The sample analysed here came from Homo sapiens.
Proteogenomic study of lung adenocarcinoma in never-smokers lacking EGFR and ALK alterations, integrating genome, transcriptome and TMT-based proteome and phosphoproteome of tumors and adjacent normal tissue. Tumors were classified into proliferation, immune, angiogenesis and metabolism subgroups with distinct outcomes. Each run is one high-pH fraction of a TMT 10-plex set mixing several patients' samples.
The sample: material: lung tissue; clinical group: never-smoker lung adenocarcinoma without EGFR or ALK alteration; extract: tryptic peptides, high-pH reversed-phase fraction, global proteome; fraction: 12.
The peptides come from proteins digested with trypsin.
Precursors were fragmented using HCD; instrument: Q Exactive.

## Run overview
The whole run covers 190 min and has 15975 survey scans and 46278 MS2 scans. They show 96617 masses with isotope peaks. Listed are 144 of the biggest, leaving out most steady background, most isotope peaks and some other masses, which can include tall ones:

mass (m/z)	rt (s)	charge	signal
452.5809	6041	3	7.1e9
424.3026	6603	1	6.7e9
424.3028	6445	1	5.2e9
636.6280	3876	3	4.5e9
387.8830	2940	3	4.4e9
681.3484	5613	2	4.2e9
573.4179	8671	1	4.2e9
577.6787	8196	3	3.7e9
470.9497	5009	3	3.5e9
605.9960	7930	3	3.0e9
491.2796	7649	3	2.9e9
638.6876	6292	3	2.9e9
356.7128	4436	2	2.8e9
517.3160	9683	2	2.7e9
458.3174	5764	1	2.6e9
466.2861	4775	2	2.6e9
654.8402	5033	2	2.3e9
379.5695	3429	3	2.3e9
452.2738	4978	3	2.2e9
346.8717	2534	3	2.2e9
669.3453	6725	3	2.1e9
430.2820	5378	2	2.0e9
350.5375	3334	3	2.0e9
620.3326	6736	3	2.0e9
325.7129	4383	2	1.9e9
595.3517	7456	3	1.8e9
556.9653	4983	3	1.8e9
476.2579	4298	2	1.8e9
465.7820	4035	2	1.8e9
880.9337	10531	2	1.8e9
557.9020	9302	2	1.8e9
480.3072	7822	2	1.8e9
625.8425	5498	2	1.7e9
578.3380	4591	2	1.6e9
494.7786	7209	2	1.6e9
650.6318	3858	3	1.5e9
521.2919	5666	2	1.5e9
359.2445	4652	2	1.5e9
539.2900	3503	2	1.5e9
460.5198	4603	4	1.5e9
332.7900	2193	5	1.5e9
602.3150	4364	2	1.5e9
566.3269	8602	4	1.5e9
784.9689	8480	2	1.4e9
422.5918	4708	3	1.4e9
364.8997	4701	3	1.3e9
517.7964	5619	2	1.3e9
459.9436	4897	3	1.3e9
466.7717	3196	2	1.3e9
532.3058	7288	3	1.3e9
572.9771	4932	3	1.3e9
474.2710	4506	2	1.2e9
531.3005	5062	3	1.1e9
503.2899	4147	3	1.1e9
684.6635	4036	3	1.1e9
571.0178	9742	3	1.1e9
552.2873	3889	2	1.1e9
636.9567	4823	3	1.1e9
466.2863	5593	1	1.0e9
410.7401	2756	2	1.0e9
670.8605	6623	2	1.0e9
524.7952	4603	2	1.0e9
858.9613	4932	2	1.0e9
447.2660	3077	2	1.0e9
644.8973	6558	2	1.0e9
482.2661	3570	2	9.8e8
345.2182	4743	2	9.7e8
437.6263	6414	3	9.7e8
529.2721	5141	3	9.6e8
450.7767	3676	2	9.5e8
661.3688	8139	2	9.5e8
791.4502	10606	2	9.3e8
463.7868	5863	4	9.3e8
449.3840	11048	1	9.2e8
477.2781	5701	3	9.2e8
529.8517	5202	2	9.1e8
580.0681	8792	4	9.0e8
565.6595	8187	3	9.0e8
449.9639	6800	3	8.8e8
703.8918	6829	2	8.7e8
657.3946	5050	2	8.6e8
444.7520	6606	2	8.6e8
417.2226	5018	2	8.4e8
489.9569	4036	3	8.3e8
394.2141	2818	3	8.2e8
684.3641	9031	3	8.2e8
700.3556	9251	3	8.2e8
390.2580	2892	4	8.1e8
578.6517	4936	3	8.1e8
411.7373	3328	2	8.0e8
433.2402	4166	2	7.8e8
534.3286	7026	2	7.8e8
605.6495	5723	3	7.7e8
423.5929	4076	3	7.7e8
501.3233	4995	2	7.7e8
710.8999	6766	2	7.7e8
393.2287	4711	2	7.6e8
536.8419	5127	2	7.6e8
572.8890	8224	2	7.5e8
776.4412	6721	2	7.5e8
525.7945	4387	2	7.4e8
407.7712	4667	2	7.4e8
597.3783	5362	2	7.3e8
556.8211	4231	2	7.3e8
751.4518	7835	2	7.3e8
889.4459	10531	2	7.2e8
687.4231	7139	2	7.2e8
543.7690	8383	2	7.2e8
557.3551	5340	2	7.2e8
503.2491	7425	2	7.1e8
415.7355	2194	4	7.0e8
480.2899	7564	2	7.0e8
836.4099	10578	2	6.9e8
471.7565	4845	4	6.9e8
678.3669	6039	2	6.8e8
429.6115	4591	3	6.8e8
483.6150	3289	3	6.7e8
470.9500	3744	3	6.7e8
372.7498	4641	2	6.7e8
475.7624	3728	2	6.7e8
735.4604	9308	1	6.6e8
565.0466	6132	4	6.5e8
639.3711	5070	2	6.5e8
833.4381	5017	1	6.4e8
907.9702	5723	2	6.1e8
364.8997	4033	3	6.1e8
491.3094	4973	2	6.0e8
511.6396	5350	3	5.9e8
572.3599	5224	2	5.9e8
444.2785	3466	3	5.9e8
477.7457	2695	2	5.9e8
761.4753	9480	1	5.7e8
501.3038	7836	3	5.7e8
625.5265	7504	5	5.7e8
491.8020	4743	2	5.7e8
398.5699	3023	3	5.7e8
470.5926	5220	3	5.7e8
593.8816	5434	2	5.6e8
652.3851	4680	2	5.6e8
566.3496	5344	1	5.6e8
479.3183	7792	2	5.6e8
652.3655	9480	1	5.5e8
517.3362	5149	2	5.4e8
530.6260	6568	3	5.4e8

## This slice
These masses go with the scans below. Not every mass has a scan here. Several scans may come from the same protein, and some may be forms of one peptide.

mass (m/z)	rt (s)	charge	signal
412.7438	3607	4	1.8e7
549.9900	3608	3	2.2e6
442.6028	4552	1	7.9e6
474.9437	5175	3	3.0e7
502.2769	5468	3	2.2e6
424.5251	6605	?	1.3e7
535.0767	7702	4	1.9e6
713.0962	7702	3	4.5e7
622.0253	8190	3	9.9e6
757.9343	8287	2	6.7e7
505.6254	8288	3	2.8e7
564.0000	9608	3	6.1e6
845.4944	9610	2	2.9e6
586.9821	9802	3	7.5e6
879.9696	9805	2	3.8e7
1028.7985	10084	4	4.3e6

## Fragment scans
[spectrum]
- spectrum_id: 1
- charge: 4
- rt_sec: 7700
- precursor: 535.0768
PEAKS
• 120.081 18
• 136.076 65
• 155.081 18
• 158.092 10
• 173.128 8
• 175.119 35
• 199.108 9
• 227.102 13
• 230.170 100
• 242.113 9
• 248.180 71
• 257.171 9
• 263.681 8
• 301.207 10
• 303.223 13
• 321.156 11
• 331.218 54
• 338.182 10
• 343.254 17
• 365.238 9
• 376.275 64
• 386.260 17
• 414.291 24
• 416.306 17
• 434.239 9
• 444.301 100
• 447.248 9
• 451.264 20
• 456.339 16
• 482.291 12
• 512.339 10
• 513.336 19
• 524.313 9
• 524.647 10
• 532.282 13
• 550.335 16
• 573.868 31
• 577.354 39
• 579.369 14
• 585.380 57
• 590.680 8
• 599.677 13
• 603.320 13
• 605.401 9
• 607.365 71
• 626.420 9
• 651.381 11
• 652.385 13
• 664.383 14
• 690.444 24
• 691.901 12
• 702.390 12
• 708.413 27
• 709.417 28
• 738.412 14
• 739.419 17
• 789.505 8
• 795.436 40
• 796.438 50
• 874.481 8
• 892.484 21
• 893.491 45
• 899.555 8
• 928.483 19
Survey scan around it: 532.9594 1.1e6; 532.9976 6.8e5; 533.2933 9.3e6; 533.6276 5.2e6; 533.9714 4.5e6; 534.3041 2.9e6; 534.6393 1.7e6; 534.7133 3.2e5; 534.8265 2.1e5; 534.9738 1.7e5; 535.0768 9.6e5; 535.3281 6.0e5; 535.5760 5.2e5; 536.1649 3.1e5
Candidate sequences:
1. (+229.16)-LLELGPK(+229.16)PEVAQQTR (90%)
From: Coatomer subunit alpha (COPA, P53621)
Labelled peaks: y1-NH3 158.092; y1 175.119; whole tag 230.170; b1 343.254; b2 456.339; y4 532.282; b3 585.380; y5 603.320; b7++ 605.401; y10++ 691.901; y6 702.390; y8 928.483
Probable co-eluting peptide: (+229.16)-TIYTPGSTVLYR (3+), giving y2 338.182; b2 444.301; y3 451.264; y4 550.335; b3 607.365; y5 651.381; b4 708.413; y6 738.412; y7 795.436; y8 892.484

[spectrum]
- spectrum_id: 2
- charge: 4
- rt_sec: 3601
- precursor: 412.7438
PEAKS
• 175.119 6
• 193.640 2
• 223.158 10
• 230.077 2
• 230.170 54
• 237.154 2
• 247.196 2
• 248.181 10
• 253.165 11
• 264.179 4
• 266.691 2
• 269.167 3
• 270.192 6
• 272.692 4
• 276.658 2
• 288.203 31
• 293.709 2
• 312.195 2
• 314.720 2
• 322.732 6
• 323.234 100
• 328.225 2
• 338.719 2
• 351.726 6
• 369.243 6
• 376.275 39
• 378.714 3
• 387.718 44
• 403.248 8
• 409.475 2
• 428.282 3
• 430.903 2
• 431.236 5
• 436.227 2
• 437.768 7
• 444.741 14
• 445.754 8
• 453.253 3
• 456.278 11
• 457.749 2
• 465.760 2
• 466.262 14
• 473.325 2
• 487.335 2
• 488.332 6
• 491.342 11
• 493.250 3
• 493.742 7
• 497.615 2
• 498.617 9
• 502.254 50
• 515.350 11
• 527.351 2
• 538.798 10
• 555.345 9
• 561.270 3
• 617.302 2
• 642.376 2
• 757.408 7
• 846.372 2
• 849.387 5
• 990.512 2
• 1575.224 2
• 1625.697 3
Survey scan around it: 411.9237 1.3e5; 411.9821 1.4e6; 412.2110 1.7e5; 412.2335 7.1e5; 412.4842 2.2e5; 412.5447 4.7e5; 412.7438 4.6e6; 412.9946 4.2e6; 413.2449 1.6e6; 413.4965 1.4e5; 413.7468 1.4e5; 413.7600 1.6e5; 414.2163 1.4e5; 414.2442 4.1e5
Candidate sequences:
1. (+229.16)-RSVSDNDIRK(+229.16) (99%)
From: Transitional endoplasmic reticulum ATPase (VCP, P55072)
Labelled peaks: b1++ 193.640; DN internal 230.077; whole tag 230.170; b2++ 237.154; y2++ 266.691; IR internal 270.192; y3-NH3++ 314.720; y3++ 323.234; y1 376.275; b5-H2O++ 378.714; b5++ 387.718; b6-NH3++ 436.227; y5++ 437.768; b6++ 444.741; b2-NH3 456.278; b7-H2O++ 493.250; b7-NH3++ 493.742; b7++ 502.254; y2-NH3 515.350; y7++ 538.798; b3-NH3 555.345; b4-NH3 642.376; b5-NH3 757.408

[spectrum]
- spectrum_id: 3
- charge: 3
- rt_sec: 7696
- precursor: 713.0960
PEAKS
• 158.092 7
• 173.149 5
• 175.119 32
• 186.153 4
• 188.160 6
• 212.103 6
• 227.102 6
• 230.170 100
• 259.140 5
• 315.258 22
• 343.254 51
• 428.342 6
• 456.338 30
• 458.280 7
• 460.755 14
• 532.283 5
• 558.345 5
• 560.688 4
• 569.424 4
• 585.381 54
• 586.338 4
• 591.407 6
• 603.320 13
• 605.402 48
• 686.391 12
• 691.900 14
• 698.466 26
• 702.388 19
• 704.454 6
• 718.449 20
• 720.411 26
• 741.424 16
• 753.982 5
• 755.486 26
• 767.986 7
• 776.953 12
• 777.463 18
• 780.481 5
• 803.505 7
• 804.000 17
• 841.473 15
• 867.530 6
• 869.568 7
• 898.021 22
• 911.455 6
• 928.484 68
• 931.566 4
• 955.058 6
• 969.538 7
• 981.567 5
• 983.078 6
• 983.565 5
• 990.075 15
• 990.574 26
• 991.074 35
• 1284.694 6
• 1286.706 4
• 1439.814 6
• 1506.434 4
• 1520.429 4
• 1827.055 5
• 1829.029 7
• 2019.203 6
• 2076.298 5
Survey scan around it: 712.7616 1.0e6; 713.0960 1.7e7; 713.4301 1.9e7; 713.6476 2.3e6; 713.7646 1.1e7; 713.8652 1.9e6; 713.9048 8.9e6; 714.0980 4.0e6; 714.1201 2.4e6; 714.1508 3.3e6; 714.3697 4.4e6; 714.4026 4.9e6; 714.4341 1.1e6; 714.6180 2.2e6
Same neutral mass as scan 1, at another charge and at about the same time. Recurring here: that scan's b3, b7++, y1, y4, y5, y6, y8 and y10++.
Candidate sequences:
1. (+229.16)-LLELGPK(+229.16)PEVAQQTR (99%)
From: Coatomer subunit alpha (COPA, P53621)
Labelled peaks: y1-NH3 158.092; y1 175.119; PE internal 227.102; whole tag 230.170; y2-NH3 259.140; a1 315.258; b1 343.254; a2 428.342; b2 456.338; y4 532.283; b3 585.381; y5 603.320; b7++ 605.402; y10++ 691.900; b4 698.466; y6 702.388; b9++ 718.449; y11++ 720.411; b5 755.486; b10++ 767.986; y12++ 776.953; PK(+229.16)PEV internal 780.481; b11++ 803.505; y13++ 841.473; b12++ 867.530; y14++ 898.021; y8-NH3 911.455; y8 928.484; b13++ 931.566; y11 1439.814

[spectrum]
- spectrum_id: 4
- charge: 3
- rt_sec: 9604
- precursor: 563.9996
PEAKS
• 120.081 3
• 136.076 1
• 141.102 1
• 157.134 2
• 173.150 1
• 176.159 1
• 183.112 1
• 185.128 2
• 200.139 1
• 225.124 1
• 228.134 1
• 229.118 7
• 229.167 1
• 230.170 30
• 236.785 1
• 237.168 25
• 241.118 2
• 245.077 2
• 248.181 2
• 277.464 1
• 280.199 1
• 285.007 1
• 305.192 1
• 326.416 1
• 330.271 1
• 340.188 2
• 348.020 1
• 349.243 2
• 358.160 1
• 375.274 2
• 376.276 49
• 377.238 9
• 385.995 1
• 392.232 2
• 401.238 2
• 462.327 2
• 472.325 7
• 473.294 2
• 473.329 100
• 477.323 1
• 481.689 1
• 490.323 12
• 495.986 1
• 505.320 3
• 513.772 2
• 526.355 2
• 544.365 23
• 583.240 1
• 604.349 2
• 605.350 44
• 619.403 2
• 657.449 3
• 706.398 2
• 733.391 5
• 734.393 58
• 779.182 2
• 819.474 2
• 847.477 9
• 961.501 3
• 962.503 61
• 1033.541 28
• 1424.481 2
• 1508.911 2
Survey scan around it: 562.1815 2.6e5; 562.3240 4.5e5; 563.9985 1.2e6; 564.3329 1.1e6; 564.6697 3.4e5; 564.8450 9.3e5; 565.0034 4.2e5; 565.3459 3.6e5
Candidate sequences:
1. (+229.16)-FIDELDAIAPK(+229.16) (99%)
From: Transitional endoplasmic reticulum ATPase (VCP, P55072)
Labelled peaks: imm(F) 120.081; AI-CO internal 157.134; AI internal 185.128; ID internal 229.118; whole tag 230.170; y2++ 237.168; DE internal 245.077; a1 349.243; IDE internal 358.160; y1 376.276; b1 377.238; a2 462.327; y2 473.329; b2 490.323; y3-H2O 526.355; y3 544.365; b3 605.350; y4 657.449; a4 706.398; b4 734.393; b5 847.477; b6 962.503; b7 1033.541

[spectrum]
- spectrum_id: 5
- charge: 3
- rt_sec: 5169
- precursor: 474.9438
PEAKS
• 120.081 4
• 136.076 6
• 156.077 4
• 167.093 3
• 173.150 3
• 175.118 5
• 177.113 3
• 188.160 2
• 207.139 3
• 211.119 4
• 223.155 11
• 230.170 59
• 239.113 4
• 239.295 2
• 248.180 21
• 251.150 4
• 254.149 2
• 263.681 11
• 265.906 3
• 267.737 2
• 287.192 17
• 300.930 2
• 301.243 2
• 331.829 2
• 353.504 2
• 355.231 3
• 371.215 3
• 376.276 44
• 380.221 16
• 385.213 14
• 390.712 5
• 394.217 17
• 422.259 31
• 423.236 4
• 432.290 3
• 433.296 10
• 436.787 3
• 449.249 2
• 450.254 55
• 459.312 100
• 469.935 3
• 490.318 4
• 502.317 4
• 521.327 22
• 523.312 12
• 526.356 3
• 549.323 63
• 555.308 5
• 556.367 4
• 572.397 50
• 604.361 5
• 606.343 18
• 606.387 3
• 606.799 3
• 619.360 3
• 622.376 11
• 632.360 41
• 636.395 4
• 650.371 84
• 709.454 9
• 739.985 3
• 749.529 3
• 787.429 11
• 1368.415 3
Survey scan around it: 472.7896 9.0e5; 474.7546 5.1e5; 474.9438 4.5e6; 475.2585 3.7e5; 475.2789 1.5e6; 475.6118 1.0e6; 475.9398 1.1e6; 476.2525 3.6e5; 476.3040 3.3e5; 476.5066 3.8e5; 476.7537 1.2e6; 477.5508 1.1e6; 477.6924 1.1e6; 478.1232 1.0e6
Candidate sequences:
1. (+229.16)-GYVTHLM(+15.99)K(+229.16) (99%)
From: Small ribosomal subunit protein eS17 (RPS17, P08708)
Labelled peaks: imm(Y) 136.076; TH-CO internal 211.119; HL-CO internal 223.155; whole tag 230.170; TH internal 239.113; HL internal 251.150; b1 287.192; y1 376.276; b5-H2O++ 385.213; b5++ 394.217; a2 422.259; b2 450.254; y2-CH4SO 459.312; a3 521.327; y2 523.312; b3 549.323; y3-CH4SO 572.397; a4 622.376; b4-H2O 632.360; y3 636.395; b4 650.371; y4-CH4SO 709.454; b5 787.429

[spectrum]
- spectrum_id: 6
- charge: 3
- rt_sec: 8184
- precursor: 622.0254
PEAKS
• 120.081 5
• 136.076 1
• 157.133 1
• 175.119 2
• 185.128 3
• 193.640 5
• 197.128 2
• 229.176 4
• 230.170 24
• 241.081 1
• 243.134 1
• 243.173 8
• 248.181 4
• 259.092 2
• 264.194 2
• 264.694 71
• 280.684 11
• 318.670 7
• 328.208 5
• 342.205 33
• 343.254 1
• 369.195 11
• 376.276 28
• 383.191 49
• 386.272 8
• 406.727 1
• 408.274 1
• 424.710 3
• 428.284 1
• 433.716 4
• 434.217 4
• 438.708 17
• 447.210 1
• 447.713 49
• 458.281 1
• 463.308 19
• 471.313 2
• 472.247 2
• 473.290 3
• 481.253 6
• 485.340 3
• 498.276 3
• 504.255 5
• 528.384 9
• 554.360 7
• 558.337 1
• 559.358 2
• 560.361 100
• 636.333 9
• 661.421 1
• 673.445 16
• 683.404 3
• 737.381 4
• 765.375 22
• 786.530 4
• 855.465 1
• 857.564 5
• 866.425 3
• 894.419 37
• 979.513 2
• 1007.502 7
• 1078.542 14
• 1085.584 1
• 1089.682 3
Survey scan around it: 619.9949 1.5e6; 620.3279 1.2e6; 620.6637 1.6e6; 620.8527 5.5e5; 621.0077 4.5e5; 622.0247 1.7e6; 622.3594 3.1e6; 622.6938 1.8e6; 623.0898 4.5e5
Candidate sequences:
1. (+229.16)-RVC(+47.98)EEIAIIPSK(+229.16) (90%)
From: Small ribosomal subunit protein eS17 (RPS17, P08708)
Labelled peaks: IA-CO internal 157.133; IA internal 185.128; b1++ 193.640; whole tag 230.170; EE-H2O internal 241.081; EI internal 243.134; b2++ 243.173; EE internal 259.092; y3++ 280.684; b3++ 318.670; y1 376.276; b4++ 383.191; b1 386.272; b5-H2O++ 438.708; b5++ 447.713; y2 463.308; b2 485.340; b6++ 504.255; y3 560.361; b3 636.333; y4 673.445; a4 737.381; b4 765.375; y5 786.530; y6 857.564; a5 866.425; b5 894.419; a6 979.513; b6 1007.502; b7 1078.542

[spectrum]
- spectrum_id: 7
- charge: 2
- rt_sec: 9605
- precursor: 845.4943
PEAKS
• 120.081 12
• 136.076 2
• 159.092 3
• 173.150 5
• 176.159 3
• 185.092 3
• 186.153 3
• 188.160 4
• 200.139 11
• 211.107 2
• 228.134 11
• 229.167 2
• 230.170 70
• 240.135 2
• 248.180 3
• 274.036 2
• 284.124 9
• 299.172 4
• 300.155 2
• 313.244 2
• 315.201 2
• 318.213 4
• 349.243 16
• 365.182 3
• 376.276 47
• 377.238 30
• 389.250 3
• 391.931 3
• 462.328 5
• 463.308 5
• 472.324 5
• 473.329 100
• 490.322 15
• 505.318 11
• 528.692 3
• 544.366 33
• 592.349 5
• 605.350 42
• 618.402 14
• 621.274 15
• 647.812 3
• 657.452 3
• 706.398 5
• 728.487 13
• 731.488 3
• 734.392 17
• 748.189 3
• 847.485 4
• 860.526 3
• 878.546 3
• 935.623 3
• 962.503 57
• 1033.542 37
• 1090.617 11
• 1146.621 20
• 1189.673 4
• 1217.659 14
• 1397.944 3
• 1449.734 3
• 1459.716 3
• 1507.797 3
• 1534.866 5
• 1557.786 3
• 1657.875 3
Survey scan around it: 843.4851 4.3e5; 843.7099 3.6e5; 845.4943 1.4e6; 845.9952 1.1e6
Same neutral mass as scan 4, at another charge and at about the same time. Recurring here: scan 4's b3, b4, b6, b7, y1, y2, y3 and y4.
Candidate sequences:
1. (+229.16)-FIDELDAIAPK(+229.16) (99%)
From: Transitional endoplasmic reticulum ATPase (VCP, P55072)
Labelled peaks: imm(F) 120.081; whole tag 230.170; LDA internal 300.155; a1 349.243; y1 376.276; b1 377.238; a2 462.328; y2 473.329; b2 490.322; y3 544.366; b3 605.350; y4 657.452; a4 706.398; y5 728.487; b4 734.392; b6 962.503; b7 1033.542; b8 1146.621; a9 1189.673; b9 1217.659

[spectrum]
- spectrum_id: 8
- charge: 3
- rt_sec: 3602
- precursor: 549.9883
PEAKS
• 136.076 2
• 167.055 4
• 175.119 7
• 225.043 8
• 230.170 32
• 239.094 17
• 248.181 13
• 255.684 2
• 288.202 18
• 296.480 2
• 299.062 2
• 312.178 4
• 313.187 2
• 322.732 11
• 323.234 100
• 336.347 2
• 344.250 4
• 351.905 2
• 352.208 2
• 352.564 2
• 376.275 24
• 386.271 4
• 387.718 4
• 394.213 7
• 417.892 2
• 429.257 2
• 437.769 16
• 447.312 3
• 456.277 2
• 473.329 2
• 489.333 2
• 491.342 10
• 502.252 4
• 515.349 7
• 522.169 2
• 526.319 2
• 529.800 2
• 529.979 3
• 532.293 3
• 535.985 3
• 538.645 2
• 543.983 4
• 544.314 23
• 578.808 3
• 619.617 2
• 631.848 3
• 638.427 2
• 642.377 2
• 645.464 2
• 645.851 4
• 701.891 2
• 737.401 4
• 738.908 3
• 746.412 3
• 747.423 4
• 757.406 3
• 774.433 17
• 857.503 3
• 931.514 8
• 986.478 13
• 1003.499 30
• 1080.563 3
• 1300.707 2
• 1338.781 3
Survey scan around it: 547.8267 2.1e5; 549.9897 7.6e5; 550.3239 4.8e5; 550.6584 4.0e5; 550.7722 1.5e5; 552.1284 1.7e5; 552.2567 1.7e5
Same neutral mass as scan 2, in a different charge state and at about the same time. Shared peaks include scan 2's b5++, b7++, y1, y3++ and y5++.
Candidate sequences:
1. (+229.16)-RSVSDNDIRK(+229.16) (85%)
From: Transitional endoplasmic reticulum ATPase (VCP, P55072)
Labelled peaks: whole tag 230.170; y3++ 323.234; y1 376.275; b1 386.271; b5++ 387.718; y5-NH3++ 429.257; y5++ 437.769; b2-NH3 456.277; b7++ 502.252; y2-NH3 515.349; parent-H2O+++ 543.983; parent-NH3+++ 544.314; y9++ 631.848; b4-NH3 642.377; y3 645.464; b5-NH3 757.406; b5 774.433; y5-NH3 857.503; b7-NH3 986.478; b7 1003.499

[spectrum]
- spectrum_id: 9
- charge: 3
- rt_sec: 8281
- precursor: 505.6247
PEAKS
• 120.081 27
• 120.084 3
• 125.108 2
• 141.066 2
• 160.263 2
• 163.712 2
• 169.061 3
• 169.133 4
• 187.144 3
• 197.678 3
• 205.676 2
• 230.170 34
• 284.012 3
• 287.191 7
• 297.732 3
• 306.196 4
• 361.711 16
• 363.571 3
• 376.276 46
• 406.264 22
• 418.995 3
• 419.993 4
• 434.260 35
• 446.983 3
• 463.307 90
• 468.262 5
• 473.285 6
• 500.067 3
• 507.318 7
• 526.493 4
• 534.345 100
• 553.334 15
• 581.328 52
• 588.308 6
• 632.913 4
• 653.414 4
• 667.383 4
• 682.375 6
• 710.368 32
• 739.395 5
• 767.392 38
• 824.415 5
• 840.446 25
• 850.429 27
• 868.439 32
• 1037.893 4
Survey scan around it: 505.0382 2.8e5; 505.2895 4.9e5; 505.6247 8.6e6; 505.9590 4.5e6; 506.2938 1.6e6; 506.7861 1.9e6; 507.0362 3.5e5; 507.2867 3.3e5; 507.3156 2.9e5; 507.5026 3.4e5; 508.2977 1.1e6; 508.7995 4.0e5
Candidate sequences:
1. (+229.16)-GFFEGTIASK(+229.16) (99%)
From: Coatomer subunit alpha (COPA, P53621)
Labelled peaks: imm(F) 120.081; whole tag 230.170; b1 287.191; y1 376.276; a2 406.264; b2 434.260; y2 463.307; y3 534.345; a3 553.334; b3 581.328; a4 682.375; b4 710.368; a5 739.395; b5 767.392; a6 840.446; b6-H2O 850.429; b6 868.439

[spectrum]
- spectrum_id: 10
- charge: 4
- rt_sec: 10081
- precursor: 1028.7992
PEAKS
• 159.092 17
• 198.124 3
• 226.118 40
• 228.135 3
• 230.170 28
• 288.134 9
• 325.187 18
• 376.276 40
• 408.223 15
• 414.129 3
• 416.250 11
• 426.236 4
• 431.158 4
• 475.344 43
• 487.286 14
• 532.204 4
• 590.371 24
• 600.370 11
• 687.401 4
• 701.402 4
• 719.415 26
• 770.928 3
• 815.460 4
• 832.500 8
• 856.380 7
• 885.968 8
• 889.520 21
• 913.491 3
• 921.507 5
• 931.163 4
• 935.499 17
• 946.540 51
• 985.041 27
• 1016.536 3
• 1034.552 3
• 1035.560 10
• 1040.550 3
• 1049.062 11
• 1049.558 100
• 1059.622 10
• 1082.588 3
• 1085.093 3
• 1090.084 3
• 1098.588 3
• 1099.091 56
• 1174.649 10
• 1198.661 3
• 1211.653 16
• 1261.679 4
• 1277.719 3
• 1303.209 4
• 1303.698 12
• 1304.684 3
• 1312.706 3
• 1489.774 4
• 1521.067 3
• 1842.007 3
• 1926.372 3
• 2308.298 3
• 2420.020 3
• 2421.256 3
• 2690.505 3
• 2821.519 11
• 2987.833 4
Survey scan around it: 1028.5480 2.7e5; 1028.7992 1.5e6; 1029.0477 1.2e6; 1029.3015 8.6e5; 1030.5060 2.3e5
Candidate sequences:
1. (+229.16)-WALSQSNPSALRETVVEVPQVTWEDIGGLEDVK(+229.16) with an M+1 precursor (98%)
From: Transitional endoplasmic reticulum ATPase (VCP, P55072)
Labelled peaks: imm(W) 159.092; PQ-CO internal 198.124; PQ internal 226.118; QV internal 228.135; whole tag 230.170; TW internal 288.134; VPQ internal 325.187; y1 376.276; b1 416.250; PQVT internal 426.236; WED internal 431.158; y2 475.344; b2 487.286; TWED internal 532.204; y3 590.371; b3 600.370; b4 687.401; y4-H2O 701.402; y4 719.415; b12++ 770.928; b5 815.460; y5 832.500; b14++ 885.968; y6 889.520; b15++ 935.499; y7 946.540; b16++ 985.041; b7 1016.536; b17-H2O++ 1040.550; b17++ 1049.558; y8 1059.622; b18-H2O++ 1090.084; b18++ 1099.091; y9 1174.649; b20++ 1211.653; y10 1303.698; y11 1489.774

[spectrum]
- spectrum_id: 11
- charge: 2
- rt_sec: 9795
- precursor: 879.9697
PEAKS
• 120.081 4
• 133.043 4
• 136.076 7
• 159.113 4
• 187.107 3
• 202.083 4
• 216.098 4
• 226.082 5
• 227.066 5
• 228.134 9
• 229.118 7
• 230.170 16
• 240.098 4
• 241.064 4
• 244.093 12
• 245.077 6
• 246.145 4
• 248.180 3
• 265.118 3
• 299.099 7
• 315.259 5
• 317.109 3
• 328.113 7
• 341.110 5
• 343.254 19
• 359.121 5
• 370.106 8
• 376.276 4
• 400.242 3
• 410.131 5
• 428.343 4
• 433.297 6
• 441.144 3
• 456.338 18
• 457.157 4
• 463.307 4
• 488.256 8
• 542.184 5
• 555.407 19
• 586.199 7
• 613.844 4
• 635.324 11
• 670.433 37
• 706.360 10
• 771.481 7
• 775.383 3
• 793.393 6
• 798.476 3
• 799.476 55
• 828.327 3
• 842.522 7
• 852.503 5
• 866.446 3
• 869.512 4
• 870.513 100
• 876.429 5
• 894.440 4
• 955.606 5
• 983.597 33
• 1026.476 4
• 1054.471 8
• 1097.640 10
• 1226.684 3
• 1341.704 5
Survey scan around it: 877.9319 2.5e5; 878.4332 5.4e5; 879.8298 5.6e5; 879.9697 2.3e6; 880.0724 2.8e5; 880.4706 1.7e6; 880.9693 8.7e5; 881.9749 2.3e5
Candidate sequences:
1. (+229.16)-LIVDEAINEDNSVV (99%)
From: Transitional endoplasmic reticulum ATPase (VCP, P55072)
Labelled peaks: SV-CO internal 159.113; SV internal 187.107; NS internal 202.083; NE-CO internal 216.098; NE-H2O internal 226.082; DE-H2O internal 227.066; IN internal 228.134; whole tag 230.170; NE internal 244.093; DE internal 245.077; DNS-H2O internal 299.099; a1 315.259; DNS internal 317.109; NED-H2O internal 341.110; b1 343.254; NED internal 359.121; a2 428.343; b2 456.338; b3 555.407; b4 670.433; a5 771.481; b5 799.476; a6 842.522; b6-H2O 852.503; b6 870.513; a7 955.606; b7 983.597; b8 1097.640; b9 1226.684; b10 1341.704

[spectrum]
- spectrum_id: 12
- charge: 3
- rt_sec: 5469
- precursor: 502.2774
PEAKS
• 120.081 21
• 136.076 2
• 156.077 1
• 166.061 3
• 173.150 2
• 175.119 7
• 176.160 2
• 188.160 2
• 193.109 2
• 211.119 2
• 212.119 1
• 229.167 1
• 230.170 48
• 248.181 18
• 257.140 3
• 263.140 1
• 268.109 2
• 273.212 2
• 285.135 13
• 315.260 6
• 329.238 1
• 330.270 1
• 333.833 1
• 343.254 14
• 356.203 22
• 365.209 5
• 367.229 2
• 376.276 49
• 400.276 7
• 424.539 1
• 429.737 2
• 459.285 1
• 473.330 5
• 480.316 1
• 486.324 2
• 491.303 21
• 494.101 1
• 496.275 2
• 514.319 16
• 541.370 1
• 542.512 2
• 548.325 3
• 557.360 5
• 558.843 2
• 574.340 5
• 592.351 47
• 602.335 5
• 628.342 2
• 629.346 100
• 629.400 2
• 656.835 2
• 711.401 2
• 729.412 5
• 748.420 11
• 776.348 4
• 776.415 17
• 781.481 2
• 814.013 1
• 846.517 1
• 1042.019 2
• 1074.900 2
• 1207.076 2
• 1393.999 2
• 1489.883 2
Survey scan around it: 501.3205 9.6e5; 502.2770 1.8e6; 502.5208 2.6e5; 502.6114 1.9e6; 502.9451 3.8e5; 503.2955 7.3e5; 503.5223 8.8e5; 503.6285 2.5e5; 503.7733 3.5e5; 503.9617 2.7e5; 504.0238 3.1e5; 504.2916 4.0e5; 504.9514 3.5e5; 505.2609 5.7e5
Candidate sequences:
1. (+229.16)-LGNDFHTN(+0.98)K(+229.16) (99%)
From: Small ribosomal subunit protein eS17 (RPS17, P08708)
Labelled peaks: imm(F) 120.081; whole tag 230.170; FH-CO internal 257.140; FH internal 285.135; a1 315.260; b1 343.254; y4-H2O++ 356.203; y4++ 365.209; y1 376.276; b2 400.276; y5-H2O++ 429.737; a3 486.324; y2 491.303; parent-H2O+++ 496.275; b3 514.319; y3-H2O 574.340; y3 592.351; b4 629.346; y4-H2O 711.401; y4 729.412; a5 748.420; b5 776.415

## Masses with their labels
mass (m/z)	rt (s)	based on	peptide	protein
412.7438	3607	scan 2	(+229.16)-RSVSDNDIRK(+229.16)	VCP
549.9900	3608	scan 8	(+229.16)-RSVSDNDIRK(+229.16)	VCP
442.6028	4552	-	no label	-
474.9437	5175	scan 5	(+229.16)-GYVTHLM(+15.99)K(+229.16)	RPS17
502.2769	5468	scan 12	(+229.16)-LGNDFHTN(+0.98)K(+229.16)	RPS17
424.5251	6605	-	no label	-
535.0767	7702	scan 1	(+229.16)-LLELGPK(+229.16)PEVAQQTR	COPA
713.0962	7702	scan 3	(+229.16)-LLELGPK(+229.16)PEVAQQTR	COPA
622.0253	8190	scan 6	(+229.16)-RVC(+47.98)EEIAIIPSK(+229.16)	RPS17
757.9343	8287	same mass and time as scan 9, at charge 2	(+229.16)-GFFEGTIASK(+229.16)	COPA
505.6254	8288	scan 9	(+229.16)-GFFEGTIASK(+229.16)	COPA
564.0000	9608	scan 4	(+229.16)-FIDELDAIAPK(+229.16)	VCP
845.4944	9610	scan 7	(+229.16)-FIDELDAIAPK(+229.16)	VCP
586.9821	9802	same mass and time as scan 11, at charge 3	(+229.16)-LIVDEAINEDNSVV	VCP
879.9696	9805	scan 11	(+229.16)-LIVDEAINEDNSVV	VCP
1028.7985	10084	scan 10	(+229.16)-WALSQSNPSALRETVVEVPQVTWEDIGGLEDVK(+229.16) with an M+1 precursor	VCP

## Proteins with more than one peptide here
- Scans 1, 3 and 9: 2 peptides of Coatomer subunit alpha (COPA, P53621). These scans cover residues 816-825 and 1128-1142 of its 1224 residues.
- Scans 2, 4, 7, 8, 10 and 11: 4 peptides of Transitional endoplasmic reticulum ATPase (VCP, P55072). These scans cover residues 26-39, 302-312, 454-486 and 745-754 of its 806 residues.
- Scans 5, 6 and 12: 3 peptides of Small ribosomal subunit protein eS17 (RPS17, P08708). These scans cover residues 24-44 and 52-59 of its 135 residues.